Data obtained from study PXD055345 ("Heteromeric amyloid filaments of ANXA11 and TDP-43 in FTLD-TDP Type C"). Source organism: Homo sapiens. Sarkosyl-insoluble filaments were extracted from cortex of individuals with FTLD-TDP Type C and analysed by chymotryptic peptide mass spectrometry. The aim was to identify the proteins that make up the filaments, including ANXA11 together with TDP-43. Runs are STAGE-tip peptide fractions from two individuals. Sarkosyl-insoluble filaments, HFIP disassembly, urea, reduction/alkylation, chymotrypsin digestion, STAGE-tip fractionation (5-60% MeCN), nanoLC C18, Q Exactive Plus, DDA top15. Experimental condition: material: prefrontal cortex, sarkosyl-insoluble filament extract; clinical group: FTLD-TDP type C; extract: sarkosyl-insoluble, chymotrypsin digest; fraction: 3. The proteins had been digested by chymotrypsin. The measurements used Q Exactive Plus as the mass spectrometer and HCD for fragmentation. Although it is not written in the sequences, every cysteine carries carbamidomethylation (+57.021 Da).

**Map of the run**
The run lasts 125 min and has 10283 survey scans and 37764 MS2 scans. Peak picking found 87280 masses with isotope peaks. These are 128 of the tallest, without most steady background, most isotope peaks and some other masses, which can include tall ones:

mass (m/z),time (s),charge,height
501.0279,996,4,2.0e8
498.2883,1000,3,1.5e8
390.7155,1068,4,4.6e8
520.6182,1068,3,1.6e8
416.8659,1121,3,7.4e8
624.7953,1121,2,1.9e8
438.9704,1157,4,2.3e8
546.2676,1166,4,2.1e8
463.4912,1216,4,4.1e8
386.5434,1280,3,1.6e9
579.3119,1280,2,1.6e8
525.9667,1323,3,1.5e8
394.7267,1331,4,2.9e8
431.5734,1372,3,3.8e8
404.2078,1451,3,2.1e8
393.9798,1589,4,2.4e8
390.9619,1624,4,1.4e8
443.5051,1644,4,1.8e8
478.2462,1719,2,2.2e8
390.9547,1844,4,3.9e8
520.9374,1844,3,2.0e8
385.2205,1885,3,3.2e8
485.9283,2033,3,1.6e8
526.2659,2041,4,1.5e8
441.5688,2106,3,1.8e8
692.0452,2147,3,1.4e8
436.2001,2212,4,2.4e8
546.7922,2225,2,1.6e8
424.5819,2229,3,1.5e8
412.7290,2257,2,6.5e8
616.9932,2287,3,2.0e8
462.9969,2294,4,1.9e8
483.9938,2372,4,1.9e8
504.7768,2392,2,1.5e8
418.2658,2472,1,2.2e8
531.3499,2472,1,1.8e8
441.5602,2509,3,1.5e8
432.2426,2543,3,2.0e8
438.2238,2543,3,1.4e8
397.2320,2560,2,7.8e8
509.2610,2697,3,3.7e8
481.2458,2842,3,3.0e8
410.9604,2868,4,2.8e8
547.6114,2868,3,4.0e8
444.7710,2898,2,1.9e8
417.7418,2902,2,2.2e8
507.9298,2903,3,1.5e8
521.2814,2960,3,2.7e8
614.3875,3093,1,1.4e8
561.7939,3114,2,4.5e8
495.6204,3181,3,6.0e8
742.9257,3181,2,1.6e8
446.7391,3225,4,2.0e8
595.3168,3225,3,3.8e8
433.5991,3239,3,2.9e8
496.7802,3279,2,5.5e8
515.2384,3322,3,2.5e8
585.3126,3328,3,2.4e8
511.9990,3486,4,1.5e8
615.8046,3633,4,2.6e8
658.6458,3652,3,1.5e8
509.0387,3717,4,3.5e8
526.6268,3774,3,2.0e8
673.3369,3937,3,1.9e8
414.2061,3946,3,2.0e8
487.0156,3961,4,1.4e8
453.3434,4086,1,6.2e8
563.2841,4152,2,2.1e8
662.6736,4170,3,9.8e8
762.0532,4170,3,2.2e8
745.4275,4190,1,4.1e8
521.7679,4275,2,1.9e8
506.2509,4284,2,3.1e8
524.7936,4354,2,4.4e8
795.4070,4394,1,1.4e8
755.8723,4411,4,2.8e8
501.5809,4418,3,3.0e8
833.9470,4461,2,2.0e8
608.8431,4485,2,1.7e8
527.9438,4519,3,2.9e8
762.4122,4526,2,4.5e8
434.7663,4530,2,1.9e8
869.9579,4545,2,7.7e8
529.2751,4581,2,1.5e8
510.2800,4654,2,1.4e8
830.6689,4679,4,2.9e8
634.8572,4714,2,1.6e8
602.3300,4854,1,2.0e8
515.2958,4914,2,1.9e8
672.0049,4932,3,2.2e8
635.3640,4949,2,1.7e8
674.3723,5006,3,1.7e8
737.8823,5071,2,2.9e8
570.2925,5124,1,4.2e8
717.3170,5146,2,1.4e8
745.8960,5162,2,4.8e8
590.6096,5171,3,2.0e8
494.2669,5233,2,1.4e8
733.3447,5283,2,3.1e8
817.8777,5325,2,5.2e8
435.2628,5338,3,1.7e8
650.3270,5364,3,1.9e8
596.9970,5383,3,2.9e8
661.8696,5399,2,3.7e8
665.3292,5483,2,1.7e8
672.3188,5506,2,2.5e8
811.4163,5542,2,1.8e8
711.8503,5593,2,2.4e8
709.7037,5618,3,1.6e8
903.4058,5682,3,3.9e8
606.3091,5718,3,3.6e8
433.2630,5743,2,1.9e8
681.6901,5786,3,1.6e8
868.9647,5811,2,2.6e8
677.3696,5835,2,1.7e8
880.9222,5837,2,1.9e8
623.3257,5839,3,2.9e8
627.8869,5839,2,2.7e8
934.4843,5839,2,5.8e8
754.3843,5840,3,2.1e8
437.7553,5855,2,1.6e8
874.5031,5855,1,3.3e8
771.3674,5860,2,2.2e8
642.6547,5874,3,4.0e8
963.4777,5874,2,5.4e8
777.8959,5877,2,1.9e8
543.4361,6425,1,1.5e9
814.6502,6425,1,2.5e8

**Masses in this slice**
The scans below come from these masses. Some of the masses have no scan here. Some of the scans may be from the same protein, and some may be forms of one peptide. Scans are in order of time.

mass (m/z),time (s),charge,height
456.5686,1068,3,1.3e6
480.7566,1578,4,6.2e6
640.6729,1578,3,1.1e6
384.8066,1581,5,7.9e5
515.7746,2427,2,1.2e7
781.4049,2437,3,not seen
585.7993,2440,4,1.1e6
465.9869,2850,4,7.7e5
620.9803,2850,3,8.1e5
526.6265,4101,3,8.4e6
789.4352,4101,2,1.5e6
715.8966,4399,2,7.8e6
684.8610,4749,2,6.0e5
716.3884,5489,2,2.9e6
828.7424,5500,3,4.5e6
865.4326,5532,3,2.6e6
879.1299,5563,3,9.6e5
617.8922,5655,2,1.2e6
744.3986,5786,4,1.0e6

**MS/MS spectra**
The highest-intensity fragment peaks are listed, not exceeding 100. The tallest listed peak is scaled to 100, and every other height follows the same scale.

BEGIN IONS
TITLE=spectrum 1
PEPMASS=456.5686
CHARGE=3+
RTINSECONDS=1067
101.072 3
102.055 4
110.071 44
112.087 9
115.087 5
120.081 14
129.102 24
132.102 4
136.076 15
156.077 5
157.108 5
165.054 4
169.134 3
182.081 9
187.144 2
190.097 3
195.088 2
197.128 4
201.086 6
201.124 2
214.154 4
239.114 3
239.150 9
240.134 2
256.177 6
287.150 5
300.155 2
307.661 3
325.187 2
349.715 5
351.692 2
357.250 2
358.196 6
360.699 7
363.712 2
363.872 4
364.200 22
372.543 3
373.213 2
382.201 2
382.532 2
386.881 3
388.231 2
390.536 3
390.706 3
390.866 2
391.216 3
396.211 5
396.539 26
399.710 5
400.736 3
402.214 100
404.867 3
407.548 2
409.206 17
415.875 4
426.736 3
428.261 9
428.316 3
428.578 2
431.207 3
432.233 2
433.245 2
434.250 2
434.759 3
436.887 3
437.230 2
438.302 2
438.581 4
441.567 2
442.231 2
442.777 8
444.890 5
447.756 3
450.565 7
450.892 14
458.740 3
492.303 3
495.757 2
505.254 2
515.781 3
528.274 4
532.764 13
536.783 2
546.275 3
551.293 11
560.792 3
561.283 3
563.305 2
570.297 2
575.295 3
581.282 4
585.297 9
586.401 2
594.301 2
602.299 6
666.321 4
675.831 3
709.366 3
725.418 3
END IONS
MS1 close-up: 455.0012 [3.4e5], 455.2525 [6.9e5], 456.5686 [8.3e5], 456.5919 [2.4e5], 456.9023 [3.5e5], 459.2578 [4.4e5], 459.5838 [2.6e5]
Hits:
  FRGANRDVRNY | very strong, 99%
Fragment matches:
- imm R-NH3, 112.087
- imm F, 120.081
- imm Y, 136.076
- y1, 182.081
- b2-NH3, 287.150
- b6^2, 351.692
- y10^3, 407.548
- b7^2, 409.206
- b4, 432.233
- precursor-H2O^3, 450.565
- precursor-NH3^3, 450.892
- b8^2, 458.740
- y9^2, 532.764
- b5, 546.275
- y4, 551.293
- b10-NH3^2, 585.297
- y10-NH3^2, 602.299
- y5, 666.321

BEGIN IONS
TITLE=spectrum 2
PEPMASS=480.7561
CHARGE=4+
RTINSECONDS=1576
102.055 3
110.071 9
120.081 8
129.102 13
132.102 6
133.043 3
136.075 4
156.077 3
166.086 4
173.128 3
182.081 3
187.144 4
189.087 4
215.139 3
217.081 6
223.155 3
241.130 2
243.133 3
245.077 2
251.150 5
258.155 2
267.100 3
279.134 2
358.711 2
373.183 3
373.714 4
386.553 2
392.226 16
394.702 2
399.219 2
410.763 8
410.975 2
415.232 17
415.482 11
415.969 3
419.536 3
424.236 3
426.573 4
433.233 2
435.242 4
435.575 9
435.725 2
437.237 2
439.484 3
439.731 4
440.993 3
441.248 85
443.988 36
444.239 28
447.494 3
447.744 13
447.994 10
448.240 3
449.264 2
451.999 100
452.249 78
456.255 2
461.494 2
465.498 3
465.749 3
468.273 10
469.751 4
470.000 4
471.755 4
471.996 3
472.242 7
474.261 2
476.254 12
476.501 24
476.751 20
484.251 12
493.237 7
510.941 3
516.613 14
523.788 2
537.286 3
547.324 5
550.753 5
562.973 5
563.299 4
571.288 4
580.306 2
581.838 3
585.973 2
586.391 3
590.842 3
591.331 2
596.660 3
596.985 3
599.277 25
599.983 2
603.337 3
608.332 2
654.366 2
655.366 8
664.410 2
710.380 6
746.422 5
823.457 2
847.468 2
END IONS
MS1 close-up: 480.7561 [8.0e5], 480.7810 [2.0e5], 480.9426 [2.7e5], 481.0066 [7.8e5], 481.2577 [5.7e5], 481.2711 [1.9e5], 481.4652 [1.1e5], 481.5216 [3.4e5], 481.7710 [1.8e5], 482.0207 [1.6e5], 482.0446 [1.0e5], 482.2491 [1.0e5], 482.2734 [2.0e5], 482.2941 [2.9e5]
Hits:
  DTRPETREDRTKRLF | very strong, 99%
Fragment matches:
- imm E, 102.055
- imm F, 120.081
- y1, 166.086
- a2, 189.087
- b2, 217.081
- b3, 373.183
- y6^2, 410.763
- b10^3, 419.536
- y10^3, 441.248
- y14^4, 451.999
- y14^4 13C, 452.249
- y7^2, 468.273
- precursor-H2O^4, 476.254
- precursor-NH3^4, 476.501
- precursor-NH3^4 13C, 476.751
- TRPE internal, 484.251
- b8^2, 493.237
- y12^3, 516.613
- y8-H2O^2, 523.788
- b9^2, 550.753
- b5, 599.277
- y5, 664.410

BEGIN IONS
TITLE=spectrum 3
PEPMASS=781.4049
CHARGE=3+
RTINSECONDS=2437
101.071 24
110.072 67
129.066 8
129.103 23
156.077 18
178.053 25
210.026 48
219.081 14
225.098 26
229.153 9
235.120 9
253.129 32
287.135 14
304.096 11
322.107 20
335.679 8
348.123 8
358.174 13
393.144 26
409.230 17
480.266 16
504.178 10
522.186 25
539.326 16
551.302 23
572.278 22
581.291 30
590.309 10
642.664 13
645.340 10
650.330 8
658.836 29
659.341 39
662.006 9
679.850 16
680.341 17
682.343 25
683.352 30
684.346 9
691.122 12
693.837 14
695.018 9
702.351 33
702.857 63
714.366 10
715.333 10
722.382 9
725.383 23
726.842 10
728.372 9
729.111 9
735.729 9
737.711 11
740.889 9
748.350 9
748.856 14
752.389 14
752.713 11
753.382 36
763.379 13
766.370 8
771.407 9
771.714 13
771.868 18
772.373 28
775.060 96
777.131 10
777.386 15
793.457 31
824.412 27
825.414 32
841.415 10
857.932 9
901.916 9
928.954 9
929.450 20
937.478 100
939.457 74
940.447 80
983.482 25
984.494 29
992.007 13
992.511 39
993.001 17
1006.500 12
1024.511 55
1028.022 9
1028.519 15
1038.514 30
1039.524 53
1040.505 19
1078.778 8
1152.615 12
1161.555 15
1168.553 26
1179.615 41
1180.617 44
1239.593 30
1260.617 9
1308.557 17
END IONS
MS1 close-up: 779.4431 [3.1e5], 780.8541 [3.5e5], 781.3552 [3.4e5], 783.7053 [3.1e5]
Hits:
  ASQAPSRSPTPVHSPDADRPGPL picked at isotope +2 | strong, 90%
Fragment matches:
- imm Q, 101.071
- imm H, 110.072
- y2, 229.153
- b3, 287.135
- b4, 358.174
- y5, 539.326
- y11-H2O^2, 572.278
- y11^2, 581.291
- b12^2, 590.309
- b13-NH3^2, 650.330
- b13^2, 658.836
- b13^2 13C, 659.341
- b7-H2O, 680.341
- b14-NH3^2, 693.837
- b14^2, 702.351
- b14^2 13C, 702.857
- y7, 725.383
- precursor-NH3^3, 775.060
- y9, 937.478
- b10, 983.482
- y19^2, 992.007
- y19^2 13C, 992.511
- y10-H2O, 1006.500
- y10, 1024.511
- b20^2, 1028.022
- b20^2 13C, 1028.519
- y11, 1161.555
- b12, 1179.615
- b12 13C, 1180.617
- y12, 1260.617

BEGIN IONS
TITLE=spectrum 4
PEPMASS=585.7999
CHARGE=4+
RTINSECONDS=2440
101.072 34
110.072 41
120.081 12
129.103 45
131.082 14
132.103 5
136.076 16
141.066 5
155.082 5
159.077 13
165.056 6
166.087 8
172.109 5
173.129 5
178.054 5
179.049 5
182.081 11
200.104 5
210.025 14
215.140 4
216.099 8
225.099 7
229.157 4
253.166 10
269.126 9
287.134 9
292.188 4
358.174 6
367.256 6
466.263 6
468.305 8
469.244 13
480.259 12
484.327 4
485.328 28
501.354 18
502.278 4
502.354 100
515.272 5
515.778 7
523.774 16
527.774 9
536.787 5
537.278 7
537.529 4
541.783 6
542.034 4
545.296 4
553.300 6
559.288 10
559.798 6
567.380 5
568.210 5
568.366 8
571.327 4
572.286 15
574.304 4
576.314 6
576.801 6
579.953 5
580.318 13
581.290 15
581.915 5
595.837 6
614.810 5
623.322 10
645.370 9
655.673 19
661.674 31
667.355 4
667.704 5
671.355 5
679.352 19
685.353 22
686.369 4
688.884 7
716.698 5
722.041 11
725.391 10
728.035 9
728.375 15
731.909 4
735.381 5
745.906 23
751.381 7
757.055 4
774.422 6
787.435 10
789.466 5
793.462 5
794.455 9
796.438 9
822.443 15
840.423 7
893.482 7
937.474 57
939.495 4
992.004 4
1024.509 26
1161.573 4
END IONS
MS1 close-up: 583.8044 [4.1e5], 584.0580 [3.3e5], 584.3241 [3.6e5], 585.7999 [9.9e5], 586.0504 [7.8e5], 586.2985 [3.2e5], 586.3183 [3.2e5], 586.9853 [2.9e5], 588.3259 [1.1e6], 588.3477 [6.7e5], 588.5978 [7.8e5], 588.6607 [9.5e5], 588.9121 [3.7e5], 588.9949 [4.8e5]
Hits:
  ASQAPSRSPTPVHSPDADRPGPL | very strong, 99%
Fragment matches:
- imm Q, 101.072
- imm H, 110.072
- a2, 131.082
- y1, 132.103
- b2-H2O, 141.066
- b2, 159.077
- y2, 229.157
- b3-H2O, 269.126
- b3, 287.134
- b4, 358.174
- y9^2, 469.244
- y11-H2O^2, 572.286
- y11^2, 581.290
- y19^3, 661.674
- y13^2, 679.352
- y20^3, 685.353
- y7, 725.391
- y21^3, 728.035
- y21^3 13C, 728.375
- y22^3, 757.055
- y8, 840.423
- y9, 937.474
- y19^2, 992.004
- y10, 1024.509
- y11, 1161.573

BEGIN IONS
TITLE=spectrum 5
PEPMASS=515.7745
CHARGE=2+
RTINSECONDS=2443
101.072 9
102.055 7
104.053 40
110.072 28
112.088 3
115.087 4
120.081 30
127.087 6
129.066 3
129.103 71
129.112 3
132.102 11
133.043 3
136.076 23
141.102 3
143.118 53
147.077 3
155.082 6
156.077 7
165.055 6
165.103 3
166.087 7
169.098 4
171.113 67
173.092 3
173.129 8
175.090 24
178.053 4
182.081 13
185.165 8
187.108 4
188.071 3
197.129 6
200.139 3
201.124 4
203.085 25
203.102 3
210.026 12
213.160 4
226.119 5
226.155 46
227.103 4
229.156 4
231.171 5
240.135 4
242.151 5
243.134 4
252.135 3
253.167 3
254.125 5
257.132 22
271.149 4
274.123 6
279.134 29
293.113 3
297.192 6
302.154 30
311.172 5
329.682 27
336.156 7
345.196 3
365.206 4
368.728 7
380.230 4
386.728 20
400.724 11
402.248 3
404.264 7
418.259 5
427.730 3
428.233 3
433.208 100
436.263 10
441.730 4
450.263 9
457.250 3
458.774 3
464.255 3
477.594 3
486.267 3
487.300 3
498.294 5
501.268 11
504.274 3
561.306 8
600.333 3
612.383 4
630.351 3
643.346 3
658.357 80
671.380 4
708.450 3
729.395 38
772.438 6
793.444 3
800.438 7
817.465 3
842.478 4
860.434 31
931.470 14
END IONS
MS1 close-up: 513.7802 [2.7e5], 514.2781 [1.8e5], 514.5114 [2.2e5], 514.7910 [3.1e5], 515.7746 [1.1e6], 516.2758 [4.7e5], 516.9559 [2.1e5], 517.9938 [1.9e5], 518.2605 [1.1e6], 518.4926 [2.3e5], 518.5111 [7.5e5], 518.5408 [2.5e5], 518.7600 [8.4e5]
Hits:
  VAMAPKPGPY | very strong, 99%
Fragment matches:
- imm M, 104.053
- PG-CO internal, 127.087
- imm Y, 136.076
- AP-CO internal, 141.102
- a2, 143.118
- PG internal, 155.082
- AP internal, 169.098
- b2, 171.113
- AM-CO internal, 175.090
- y1, 182.081
- AM internal, 203.085
- PK internal, 226.155
- PGP internal, 252.135
- AMA internal, 274.123
- y2, 279.134
- APK internal, 297.192
- b3, 302.154
- y6^2, 329.682
- y3, 336.156
- PKPG internal, 380.230
- MAPK internal, 428.233
- y4, 433.208
- y5, 561.306
- y6, 658.357
- y7, 729.395
- y8, 860.434
- y9, 931.470

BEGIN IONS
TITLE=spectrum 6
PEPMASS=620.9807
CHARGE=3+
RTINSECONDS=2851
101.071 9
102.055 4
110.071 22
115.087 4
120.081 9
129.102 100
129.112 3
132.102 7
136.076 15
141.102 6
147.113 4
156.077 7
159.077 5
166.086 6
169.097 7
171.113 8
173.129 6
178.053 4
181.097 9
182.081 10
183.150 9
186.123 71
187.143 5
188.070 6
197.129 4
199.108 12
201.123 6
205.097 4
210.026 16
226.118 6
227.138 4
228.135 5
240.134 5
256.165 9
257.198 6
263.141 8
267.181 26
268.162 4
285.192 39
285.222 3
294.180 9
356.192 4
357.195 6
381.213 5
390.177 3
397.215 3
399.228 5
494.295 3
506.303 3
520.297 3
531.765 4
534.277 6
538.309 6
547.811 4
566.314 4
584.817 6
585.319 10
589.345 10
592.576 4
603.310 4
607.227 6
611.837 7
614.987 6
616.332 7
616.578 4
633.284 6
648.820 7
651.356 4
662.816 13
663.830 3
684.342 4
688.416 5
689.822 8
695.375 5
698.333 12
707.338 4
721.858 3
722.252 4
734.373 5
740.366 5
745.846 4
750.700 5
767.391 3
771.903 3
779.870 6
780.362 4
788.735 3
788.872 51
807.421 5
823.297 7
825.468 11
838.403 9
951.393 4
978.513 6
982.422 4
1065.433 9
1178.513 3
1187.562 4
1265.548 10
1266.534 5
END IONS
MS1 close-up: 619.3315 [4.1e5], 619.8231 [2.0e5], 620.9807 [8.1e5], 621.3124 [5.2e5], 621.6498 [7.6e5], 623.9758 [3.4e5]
Hits:
  GKVPTISINKTDGCHAY | very strong, 99%
Fragment matches:
- imm H, 110.071
- imm Y, 136.076
- b2-NH3, 169.097
- y1, 182.081
- b2, 186.123
- a3, 257.198
- b3-H2O, 267.181
- b3-NH3, 268.162
- b3, 285.192
- y3, 390.177
- y5, 607.227
- y11^2, 633.284
- y12^2, 689.822
- y6, 722.252
- y14-H2O^2, 779.870
- y14-NH3^2, 780.362
- y14^2, 788.872
- y7, 823.297
- y15^2, 838.403
- y8, 951.393
- y9, 1065.433
- y10, 1178.513
- y11, 1265.548

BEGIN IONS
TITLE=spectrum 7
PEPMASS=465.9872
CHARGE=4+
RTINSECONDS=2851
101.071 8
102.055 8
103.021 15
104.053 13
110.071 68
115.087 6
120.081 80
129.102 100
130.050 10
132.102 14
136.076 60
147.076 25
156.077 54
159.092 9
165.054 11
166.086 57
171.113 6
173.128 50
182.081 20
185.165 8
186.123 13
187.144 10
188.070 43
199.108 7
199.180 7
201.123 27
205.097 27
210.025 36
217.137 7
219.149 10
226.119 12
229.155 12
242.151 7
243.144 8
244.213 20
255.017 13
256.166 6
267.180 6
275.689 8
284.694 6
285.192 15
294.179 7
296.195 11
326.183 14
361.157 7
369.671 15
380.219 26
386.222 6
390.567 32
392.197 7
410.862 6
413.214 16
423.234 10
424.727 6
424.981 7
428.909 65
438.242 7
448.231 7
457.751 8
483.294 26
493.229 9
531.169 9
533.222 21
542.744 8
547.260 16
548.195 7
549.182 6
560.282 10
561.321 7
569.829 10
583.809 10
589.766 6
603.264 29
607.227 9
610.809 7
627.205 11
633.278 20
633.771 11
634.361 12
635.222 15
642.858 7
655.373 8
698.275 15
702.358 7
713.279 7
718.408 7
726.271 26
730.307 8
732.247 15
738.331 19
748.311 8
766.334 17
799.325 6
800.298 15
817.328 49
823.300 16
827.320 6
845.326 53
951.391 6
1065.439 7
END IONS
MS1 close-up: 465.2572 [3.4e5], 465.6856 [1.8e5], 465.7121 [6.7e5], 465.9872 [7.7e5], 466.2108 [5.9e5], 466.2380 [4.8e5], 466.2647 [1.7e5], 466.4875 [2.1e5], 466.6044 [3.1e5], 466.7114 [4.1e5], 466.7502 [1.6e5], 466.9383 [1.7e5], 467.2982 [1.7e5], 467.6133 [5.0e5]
The same neutral mass as scan 6, in a different charge state and at about the same time. Shared peaks include that scan's b2, b3, y1, y5, y7, y8, y9 and y11^2.
Hits:
  GKVPTISINKTDGCHAY | very strong, 99%
Fragment matches:
- imm H, 110.071
- imm Y, 136.076
- y1, 182.081
- b2, 186.123
- b5^2, 242.151
- b3-H2O, 267.180
- b3, 285.192
- b5, 483.294
- y9^2, 533.222
- y10^2, 589.766
- y5, 607.227
- y11^2, 633.278
- y7, 823.300
- y8, 951.391
- y9, 1065.439

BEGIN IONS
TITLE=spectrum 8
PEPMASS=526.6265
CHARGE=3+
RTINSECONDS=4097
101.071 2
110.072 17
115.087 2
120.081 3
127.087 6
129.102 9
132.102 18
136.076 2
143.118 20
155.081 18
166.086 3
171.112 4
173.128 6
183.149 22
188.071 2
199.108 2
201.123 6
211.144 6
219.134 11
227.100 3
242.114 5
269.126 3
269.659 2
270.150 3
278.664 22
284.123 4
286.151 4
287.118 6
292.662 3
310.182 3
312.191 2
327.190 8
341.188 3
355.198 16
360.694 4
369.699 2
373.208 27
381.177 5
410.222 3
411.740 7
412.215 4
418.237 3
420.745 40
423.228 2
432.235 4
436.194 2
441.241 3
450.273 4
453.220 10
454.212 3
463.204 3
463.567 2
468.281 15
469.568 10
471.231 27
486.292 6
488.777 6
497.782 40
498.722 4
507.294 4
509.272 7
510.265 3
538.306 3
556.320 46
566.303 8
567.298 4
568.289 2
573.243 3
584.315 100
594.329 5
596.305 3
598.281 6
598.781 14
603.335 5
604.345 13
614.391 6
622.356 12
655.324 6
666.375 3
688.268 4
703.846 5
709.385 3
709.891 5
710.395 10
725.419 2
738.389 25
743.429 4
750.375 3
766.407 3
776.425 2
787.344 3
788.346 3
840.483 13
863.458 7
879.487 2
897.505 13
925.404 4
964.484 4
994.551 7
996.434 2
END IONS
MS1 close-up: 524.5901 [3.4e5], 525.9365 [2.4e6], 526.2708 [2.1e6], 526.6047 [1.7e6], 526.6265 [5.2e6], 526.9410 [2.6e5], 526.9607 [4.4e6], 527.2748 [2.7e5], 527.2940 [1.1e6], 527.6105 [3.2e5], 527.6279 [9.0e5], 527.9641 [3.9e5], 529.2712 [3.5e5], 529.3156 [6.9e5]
Hits:
  ERQGLPGPEKLPGSL | very strong, 99%
Fragment matches:
- imm Q, 101.071
- PG-CO internal, 127.087
- y1, 132.102
- GL-CO internal, 143.118
- PG internal, 155.081
- GL internal, 171.112
- LP-CO internal, 183.149
- y2-H2O, 201.123
- LP internal, 211.144
- y2, 219.134
- PGS internal, 242.114
- b2-NH3, 269.126
- GPE internal, 284.123
- b2, 286.151
- b5^2, 292.662
- b6^2, 341.188
- y4-H2O, 355.198
- b7-H2O^2, 360.694
- b7^2, 369.699
- y4, 373.208
- PGPE internal, 381.177
- y8-H2O^2, 411.740
- y8^2, 420.745
- b4-H2O, 453.220
- y5-H2O, 468.281
- b4, 471.231
- y5, 486.292
- y10-H2O^2, 488.777
- y10^2, 497.782
- PGPEK internal, 509.272
- a5, 556.320
- b5-H2O, 566.303
- b5, 584.315
- b11-H2O^2, 594.329
- b11^2, 603.335
- y6, 614.391
- PGPEKL internal, 622.356
- a7, 710.395
- y7-H2O, 725.419
- b7, 738.389
- y7, 743.429
- y8, 840.483
- y9-H2O, 879.487
- y9, 897.505
- b9, 964.484
- y10, 994.551

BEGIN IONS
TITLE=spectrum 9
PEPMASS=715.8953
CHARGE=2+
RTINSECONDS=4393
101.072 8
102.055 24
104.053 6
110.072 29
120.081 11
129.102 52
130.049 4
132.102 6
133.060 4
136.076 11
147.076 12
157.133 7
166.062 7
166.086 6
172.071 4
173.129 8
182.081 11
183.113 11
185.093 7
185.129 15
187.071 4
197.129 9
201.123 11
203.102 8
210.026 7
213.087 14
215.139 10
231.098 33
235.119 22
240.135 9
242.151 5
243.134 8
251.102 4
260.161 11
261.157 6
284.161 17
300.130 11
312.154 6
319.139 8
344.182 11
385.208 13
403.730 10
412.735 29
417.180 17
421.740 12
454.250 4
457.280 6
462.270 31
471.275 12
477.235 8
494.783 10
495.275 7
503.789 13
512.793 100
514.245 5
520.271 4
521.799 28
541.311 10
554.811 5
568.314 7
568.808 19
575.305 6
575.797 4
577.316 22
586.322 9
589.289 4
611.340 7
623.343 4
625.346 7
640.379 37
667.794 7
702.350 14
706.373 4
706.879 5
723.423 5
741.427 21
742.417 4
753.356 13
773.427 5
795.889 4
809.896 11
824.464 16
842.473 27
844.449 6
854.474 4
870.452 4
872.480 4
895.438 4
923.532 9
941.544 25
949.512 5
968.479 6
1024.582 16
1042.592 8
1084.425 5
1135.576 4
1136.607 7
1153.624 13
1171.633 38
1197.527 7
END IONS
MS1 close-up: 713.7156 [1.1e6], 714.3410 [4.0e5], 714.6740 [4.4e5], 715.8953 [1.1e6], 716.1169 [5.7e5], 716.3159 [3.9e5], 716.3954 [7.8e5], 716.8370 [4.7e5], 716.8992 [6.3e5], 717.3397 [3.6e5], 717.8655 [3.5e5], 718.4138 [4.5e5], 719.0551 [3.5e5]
Hits:
  NGQKLVTTVTEIAG | very strong, 99%
Fragment matches:
- imm Q, 101.072
- imm E, 102.055
- y2, 147.076
- IA-CO internal, 157.133
- b2, 172.071
- VT-CO internal, 173.129
- VT-H2O internal, 183.113
- TT-H2O internal, 185.093
- IA internal, 185.129
- VT internal, 201.123
- TT internal, 203.102
- TE-H2O internal, 213.087
- EI-CO internal, 215.139
- TE internal, 231.098
- y3-H2O, 242.151
- EI internal, 243.134
- y3, 260.161
- b3, 300.130
- TEI internal, 344.182
- b8-H2O^2, 412.735
- b8^2, 421.740
- b9-H2O^2, 462.270
- b9^2, 471.275
- b10-H2O^2, 512.793
- b10^2, 521.799
- b5, 541.311
- b11-H2O^2, 577.316
- b11^2, 586.322
- b6, 640.379
- b7-H2O, 723.423
- b7, 741.427
- b8-H2O, 824.464
- b8, 842.473
- y9-H2O, 872.480
- b9-H2O, 923.532
- b9, 941.544
- b10-H2O, 1024.582
- b10, 1042.592
- b11-H2O, 1153.624
- b11, 1171.633

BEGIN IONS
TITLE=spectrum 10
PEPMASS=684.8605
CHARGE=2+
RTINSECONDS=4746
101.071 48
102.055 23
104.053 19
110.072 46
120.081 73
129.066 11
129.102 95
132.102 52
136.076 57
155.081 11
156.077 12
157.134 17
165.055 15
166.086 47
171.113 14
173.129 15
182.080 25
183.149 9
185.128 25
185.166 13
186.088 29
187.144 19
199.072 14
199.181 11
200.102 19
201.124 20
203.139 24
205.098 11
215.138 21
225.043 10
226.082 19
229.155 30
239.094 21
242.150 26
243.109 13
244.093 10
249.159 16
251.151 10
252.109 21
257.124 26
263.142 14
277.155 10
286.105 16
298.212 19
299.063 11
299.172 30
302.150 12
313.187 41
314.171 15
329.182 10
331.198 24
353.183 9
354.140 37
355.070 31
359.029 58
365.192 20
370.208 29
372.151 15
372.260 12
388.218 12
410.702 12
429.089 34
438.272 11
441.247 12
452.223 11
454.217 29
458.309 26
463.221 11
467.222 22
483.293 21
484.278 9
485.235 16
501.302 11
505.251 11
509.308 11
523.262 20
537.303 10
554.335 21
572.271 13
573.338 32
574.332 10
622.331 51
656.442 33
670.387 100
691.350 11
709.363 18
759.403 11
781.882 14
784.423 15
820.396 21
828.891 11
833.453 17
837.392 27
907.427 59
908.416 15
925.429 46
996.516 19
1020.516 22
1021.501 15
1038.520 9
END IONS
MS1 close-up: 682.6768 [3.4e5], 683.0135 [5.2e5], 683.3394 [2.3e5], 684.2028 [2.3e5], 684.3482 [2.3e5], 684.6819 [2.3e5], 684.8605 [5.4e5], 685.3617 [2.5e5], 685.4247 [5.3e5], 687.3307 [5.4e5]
Hits:
  NHLSAVSESIQAL | very strong, 99%
Fragment matches:
- imm Q, 101.071
- imm E, 102.055
- imm H, 110.072
- y1, 132.102
- y2-H2O, 185.128
- y2, 203.139
- b2, 252.109
- y3-H2O, 313.187
- y3-NH3, 314.171
- SIQ internal, 329.182
- y3, 331.198
- b3, 365.192
- b8-H2O^2, 410.702
- b4, 452.223
- b9-H2O^2, 454.217
- b9^2, 463.221
- b5-H2O, 505.251
- b5, 523.262
- b6, 622.331
- b7-H2O, 691.350
- b7, 709.363
- b8-H2O, 820.396
- b9-H2O, 907.427
- b9-NH3, 908.416
- b9, 925.429
- b10-H2O, 1020.516
- b10-NH3, 1021.501
- b10, 1038.520

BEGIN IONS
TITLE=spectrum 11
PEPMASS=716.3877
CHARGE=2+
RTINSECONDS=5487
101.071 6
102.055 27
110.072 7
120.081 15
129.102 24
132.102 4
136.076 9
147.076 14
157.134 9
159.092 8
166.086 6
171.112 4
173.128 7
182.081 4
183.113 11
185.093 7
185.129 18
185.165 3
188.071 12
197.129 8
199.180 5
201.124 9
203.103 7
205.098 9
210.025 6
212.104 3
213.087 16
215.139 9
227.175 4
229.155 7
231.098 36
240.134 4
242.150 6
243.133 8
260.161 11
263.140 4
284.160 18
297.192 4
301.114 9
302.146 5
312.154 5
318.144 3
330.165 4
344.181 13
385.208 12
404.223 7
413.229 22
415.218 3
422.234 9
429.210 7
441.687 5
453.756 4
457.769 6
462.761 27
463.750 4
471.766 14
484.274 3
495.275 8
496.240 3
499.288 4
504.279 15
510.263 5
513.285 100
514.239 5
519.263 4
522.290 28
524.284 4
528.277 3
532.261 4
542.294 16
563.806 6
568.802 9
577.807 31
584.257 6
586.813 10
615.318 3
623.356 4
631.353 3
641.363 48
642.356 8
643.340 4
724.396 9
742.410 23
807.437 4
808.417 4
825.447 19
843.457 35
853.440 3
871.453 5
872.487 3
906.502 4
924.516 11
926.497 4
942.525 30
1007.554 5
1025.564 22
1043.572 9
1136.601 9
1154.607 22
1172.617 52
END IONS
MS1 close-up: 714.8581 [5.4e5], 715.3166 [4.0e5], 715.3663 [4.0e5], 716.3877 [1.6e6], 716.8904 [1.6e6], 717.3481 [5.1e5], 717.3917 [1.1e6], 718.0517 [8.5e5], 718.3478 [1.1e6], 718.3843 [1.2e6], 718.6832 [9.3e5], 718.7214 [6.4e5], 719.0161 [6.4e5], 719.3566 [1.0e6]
Against scan 9, this peptide measures about 0.98 Da heavier. Recurring here: scan 9's y2 and y3. Moved by the same mass: that scan's b3 to 301.114, b5 to 542.294, b6 to 641.363, b7 to 742.410, b8 to 843.457.
Hits:
  N[Deamidated]GQKLVTTVTEIAG | very strong, 99%
Fragment matches:
- imm Q, 101.071
- imm E, 102.055
- y2, 147.076
- IA-CO internal, 157.134
- VT-CO internal, 173.128
- VT-H2O internal, 183.113
- TT-H2O internal, 185.093
- IA internal, 185.129
- VT internal, 201.124
- TT internal, 203.103
- TE-H2O internal, 213.087
- EI-CO internal, 215.139
- TE internal, 231.098
- y3-H2O, 242.150
- EI internal, 243.133
- y3, 260.161
- b3, 301.114
- VTE-H2O internal, 312.154
- VTE internal, 330.165
- TEI internal, 344.181
- b8-H2O^2, 413.229
- TEIA internal, 415.218
- b8^2, 422.234
- b4, 429.210
- b9-H2O^2, 462.761
- b9^2, 471.766
- b10-H2O^2, 513.285
- b10^2, 522.290
- b5-H2O, 524.284
- b5, 542.294
- b11-H2O^2, 577.807
- b11^2, 586.813
- b6-H2O, 623.356
- b6, 641.363
- b7-H2O, 724.396
- b7, 742.410
- b8-H2O, 825.447
- b8, 843.457
- b9-H2O, 924.516
- b9, 942.525
- b10-H2O, 1025.564
- b10, 1043.572
- b11-H2O, 1154.607
- b11, 1172.617

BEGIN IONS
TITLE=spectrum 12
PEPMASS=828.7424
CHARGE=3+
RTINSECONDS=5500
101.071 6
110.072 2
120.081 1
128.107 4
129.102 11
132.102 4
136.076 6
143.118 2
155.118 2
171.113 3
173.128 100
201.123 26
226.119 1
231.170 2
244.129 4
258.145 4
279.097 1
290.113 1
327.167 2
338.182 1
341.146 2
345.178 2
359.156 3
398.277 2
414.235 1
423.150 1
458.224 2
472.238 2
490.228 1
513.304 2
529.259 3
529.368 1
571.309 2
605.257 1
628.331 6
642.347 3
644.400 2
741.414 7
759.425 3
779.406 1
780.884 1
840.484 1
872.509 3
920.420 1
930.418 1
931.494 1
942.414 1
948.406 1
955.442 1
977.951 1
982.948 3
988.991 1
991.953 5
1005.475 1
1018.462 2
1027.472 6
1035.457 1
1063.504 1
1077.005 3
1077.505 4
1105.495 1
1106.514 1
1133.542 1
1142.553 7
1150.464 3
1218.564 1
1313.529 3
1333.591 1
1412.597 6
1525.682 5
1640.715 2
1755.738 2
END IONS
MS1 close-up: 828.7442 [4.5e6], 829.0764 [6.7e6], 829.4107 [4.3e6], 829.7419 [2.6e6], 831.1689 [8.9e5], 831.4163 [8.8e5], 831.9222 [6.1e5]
Hits:
  TVGSYDSLTSHSDYVIDDKVAVL | very strong, 99%
Fragment matches:
- imm H, 110.072
- y1, 132.102
- imm Y, 136.076
- VA-CO internal, 143.118
- VA internal, 171.113
- a2, 173.128
- b2, 201.123
- y2, 231.170
- DK internal, 244.129
- b3, 258.145
- YD internal, 279.097
- b4-H2O, 327.167
- b4, 345.178
- DDK internal, 359.156
- KVAV internal, 398.277
- DKVA internal, 414.235
- GSYD internal, 423.150
- DDKV internal, 458.224
- IDDK internal, 472.238
- b5-H2O, 490.228
- y5, 529.368
- b6-H2O, 605.257
- y6, 644.400
- y7-H2O, 741.414
- y7, 759.425
- y8, 872.509
- y18^2, 988.991
- y21-H2O^2, 1133.542
- y21^2, 1142.553

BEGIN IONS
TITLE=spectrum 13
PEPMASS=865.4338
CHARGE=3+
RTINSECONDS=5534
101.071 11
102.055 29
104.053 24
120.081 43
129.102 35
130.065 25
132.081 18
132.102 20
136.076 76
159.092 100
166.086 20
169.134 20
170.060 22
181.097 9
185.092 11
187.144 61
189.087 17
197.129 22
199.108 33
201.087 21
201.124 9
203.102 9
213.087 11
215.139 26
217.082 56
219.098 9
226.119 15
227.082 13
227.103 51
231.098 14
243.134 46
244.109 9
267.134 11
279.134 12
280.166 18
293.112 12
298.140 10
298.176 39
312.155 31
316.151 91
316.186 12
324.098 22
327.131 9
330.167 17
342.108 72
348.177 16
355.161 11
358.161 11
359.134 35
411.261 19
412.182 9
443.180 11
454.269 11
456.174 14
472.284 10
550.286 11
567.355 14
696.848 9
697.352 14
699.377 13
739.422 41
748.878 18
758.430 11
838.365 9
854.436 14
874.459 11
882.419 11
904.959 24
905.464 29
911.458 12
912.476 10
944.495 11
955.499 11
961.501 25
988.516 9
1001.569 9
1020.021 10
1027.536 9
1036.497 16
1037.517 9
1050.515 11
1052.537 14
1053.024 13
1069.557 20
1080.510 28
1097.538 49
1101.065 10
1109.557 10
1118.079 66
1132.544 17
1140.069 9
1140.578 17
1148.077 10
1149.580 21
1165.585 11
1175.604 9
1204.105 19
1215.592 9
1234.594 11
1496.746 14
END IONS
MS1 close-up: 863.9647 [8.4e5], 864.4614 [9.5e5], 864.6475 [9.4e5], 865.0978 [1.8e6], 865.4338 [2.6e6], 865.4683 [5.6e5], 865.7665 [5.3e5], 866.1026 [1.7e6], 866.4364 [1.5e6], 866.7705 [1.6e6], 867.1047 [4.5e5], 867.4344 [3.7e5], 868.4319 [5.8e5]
Hits:
  WGDPVESRGLPGPEDDKPTVISEL picked at isotope +1 | strong, 90%
Fragment matches:
- imm E, 102.055
- y1, 132.102
- imm W, 159.092
- y2-H2O, 243.134
- b2, 244.109
- PTV-H2O internal, 280.166
- VES-H2O internal, 298.140
- PTV internal, 298.176
- DPV internal, 312.155
- VES internal, 316.151
- y3-H2O, 330.167
- y3, 348.177
- b3, 359.134
- PTVI internal, 411.261
- y14^2, 748.878
- y7, 758.430
- y18^2, 955.499
- y19^2, 1020.021
- y20^2, 1069.557
- b10-NH3, 1080.510
- b10, 1097.538
- y21-NH3^2, 1109.557
- y21^2, 1118.079
- y22^2, 1175.604
- y23^2, 1204.105
- b12-NH3, 1234.594
- y14, 1496.746

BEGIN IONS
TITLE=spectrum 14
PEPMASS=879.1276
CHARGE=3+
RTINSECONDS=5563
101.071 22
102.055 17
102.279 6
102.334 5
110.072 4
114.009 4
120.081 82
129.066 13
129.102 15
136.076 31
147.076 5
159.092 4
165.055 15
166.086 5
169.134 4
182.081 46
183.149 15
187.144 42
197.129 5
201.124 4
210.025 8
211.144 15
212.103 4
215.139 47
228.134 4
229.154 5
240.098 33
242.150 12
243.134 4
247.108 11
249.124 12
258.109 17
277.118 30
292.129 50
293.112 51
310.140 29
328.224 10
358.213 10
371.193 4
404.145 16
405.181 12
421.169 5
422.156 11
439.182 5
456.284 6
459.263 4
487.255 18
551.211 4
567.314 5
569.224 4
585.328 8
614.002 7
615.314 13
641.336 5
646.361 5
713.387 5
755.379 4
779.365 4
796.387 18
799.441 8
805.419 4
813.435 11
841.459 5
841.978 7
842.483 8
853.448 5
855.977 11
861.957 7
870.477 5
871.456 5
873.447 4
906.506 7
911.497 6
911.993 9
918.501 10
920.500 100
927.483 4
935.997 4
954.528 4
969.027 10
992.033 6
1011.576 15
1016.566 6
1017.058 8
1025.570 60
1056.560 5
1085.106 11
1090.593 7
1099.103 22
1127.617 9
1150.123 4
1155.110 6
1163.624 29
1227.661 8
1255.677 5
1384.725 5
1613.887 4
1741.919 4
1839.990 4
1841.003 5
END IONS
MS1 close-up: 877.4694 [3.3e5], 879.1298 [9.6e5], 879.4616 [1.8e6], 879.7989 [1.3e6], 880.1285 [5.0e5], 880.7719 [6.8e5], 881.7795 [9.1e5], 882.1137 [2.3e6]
Hits: unknown

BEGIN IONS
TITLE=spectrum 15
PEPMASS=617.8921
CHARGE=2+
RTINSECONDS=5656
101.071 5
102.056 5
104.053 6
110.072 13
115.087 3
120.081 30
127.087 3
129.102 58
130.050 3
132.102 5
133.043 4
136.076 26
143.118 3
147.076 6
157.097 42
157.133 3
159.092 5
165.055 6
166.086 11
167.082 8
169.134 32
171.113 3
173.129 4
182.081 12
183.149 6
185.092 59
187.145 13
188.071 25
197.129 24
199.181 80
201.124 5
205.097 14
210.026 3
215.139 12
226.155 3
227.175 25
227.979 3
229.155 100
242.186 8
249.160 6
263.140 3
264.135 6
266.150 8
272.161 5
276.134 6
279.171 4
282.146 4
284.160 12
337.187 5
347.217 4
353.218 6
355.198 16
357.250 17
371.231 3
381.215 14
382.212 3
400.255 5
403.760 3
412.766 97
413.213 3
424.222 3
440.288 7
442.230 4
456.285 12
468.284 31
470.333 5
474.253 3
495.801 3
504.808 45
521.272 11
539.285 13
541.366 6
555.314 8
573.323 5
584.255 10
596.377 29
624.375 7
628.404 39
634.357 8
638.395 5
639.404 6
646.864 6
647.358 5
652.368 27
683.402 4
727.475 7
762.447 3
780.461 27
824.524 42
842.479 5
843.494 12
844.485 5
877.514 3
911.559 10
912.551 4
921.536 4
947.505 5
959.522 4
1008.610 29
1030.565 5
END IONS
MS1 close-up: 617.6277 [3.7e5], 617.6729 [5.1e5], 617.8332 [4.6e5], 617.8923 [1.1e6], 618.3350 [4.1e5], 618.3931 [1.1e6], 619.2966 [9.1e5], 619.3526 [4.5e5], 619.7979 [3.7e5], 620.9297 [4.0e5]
Hits:
  LLPSPVSALKPL | very strong, 99%
Fragment matches:
- y1, 132.102
- a2, 199.181
- b2, 227.175
- y2, 229.155
- PSP-H2O internal, 264.135
- SPV-H2O internal, 266.150
- SAL internal, 272.161
- PSP internal, 282.146
- SPV internal, 284.160
- PVSA internal, 355.198
- y3, 357.250
- VSAL internal, 371.231
- PSPV internal, 381.215
- SALK internal, 400.255
- y8-H2O^2, 403.760
- y8^2, 412.766
- y9^2, 456.285
- PVSAL internal, 468.284
- y4, 470.333
- y10-H2O^2, 495.801
- y10^2, 504.808
- PSPVSA internal, 539.285
- y5, 541.366
- PVSALK internal, 596.377
- y6, 628.404
- y7, 727.475
- y8, 824.524
- y9, 911.559
- y10, 1008.610

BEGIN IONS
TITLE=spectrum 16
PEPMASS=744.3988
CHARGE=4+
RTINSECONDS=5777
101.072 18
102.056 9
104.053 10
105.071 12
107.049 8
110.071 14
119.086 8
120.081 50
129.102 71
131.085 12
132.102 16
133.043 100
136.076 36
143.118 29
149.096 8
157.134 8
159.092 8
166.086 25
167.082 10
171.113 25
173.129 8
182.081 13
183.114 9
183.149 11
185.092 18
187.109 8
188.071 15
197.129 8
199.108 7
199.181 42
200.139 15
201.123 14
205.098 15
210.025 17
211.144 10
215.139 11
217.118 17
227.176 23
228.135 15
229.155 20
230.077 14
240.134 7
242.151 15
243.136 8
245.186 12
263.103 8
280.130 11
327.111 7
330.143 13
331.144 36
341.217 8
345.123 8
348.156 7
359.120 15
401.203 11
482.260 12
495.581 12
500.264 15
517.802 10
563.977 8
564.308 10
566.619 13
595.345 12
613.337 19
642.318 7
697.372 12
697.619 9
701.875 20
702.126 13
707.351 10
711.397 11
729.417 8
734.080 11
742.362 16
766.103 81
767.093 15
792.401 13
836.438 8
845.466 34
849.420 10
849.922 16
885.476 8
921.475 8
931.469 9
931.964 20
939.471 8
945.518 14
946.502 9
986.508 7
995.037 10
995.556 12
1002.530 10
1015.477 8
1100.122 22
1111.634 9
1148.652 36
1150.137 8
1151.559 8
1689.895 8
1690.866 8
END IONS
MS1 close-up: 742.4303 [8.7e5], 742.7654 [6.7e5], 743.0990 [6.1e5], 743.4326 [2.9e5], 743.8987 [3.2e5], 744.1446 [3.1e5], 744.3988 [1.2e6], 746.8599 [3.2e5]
Hits:
  AVCPSYPPIVTVPKSIDDEALRKVATF picked at isotope +1 | strong, 90%
Fragment matches:
- imm E, 102.056
- imm F, 120.081
- imm C(cam), 133.043
- imm Y, 136.076
- a2, 143.118
- y1, 166.086
- b2, 171.113
- CPS-H2O internal, 327.111
- PSY-H2O internal, 330.143
- b3, 331.144
- CPS internal, 345.123
- PSY internal, 348.156
- y9^2, 517.802
- y15^3, 563.977
- y15^3 13C, 564.308
- y21^3, 766.103
- y15^2, 845.466
- y17^2, 945.518
- y20^2, 1100.122
- y21^2, 1148.652
- y15, 1689.895

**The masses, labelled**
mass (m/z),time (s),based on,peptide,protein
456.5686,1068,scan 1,FRGANRDVRNY,SHANK3
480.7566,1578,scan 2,DTRPETREDRTKRLF,SHANK3
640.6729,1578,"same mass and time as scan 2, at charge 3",DTRPETREDRTKRLF,SHANK3
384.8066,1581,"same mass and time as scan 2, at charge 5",DTRPETREDRTKRLF,SHANK3
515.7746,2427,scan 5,VAMAPKPGPY,CAP1
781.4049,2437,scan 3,ASQAPSRSPTPVHSPDADRPGPL picked at isotope +2,SHANK3
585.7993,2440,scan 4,ASQAPSRSPTPVHSPDADRPGPL,SHANK3
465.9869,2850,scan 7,GKVPTISINKTDGCHAY,CAP1
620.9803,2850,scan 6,GKVPTISINKTDGCHAY,CAP1
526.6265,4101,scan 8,ERQGLPGPEKLPGSL,SHANK3
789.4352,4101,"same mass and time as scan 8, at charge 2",ERQGLPGPEKLPGSL,SHANK3
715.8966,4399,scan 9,NGQKLVTTVTEIAG,CAP1
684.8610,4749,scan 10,NHLSAVSESIQAL,CAP1
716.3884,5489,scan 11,N[Deamidated]GQKLVTTVTEIAG,CAP1
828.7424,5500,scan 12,TVGSYDSLTSHSDYVIDDKVAVL,SHANK3
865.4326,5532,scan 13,WGDPVESRGLPGPEDDKPTVISEL picked at isotope +1,SHANK3
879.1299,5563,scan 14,unknown,-
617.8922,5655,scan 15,LLPSPVSALKPL,SHANK3
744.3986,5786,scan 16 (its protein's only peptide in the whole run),AVCPSYPPIVTVPKSIDDEALRKVATF picked at isotope +1,MTMR9 (rests on one peptide)

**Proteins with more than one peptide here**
- Scans 1, 2, 3, 4, 8, 12, 13 and 15: 7 peptides of SH3 and multiple ankyrin repeat domains protein 3 (SHANK3, Q9BYB0). These scans cover residues 379-389, 609-623, 627-649, 834-848, 1144-1155, 1195-1217 and 1549-1572 of its 1806 residues.
- Scans 5, 6, 7, 9, 10 and 11: 4 peptides of Adenylyl cyclase-associated protein 1 (CAP1, Q01518). These scans cover residues 129-141, 144-153, 403-419 and 462-475 of its 475 residues.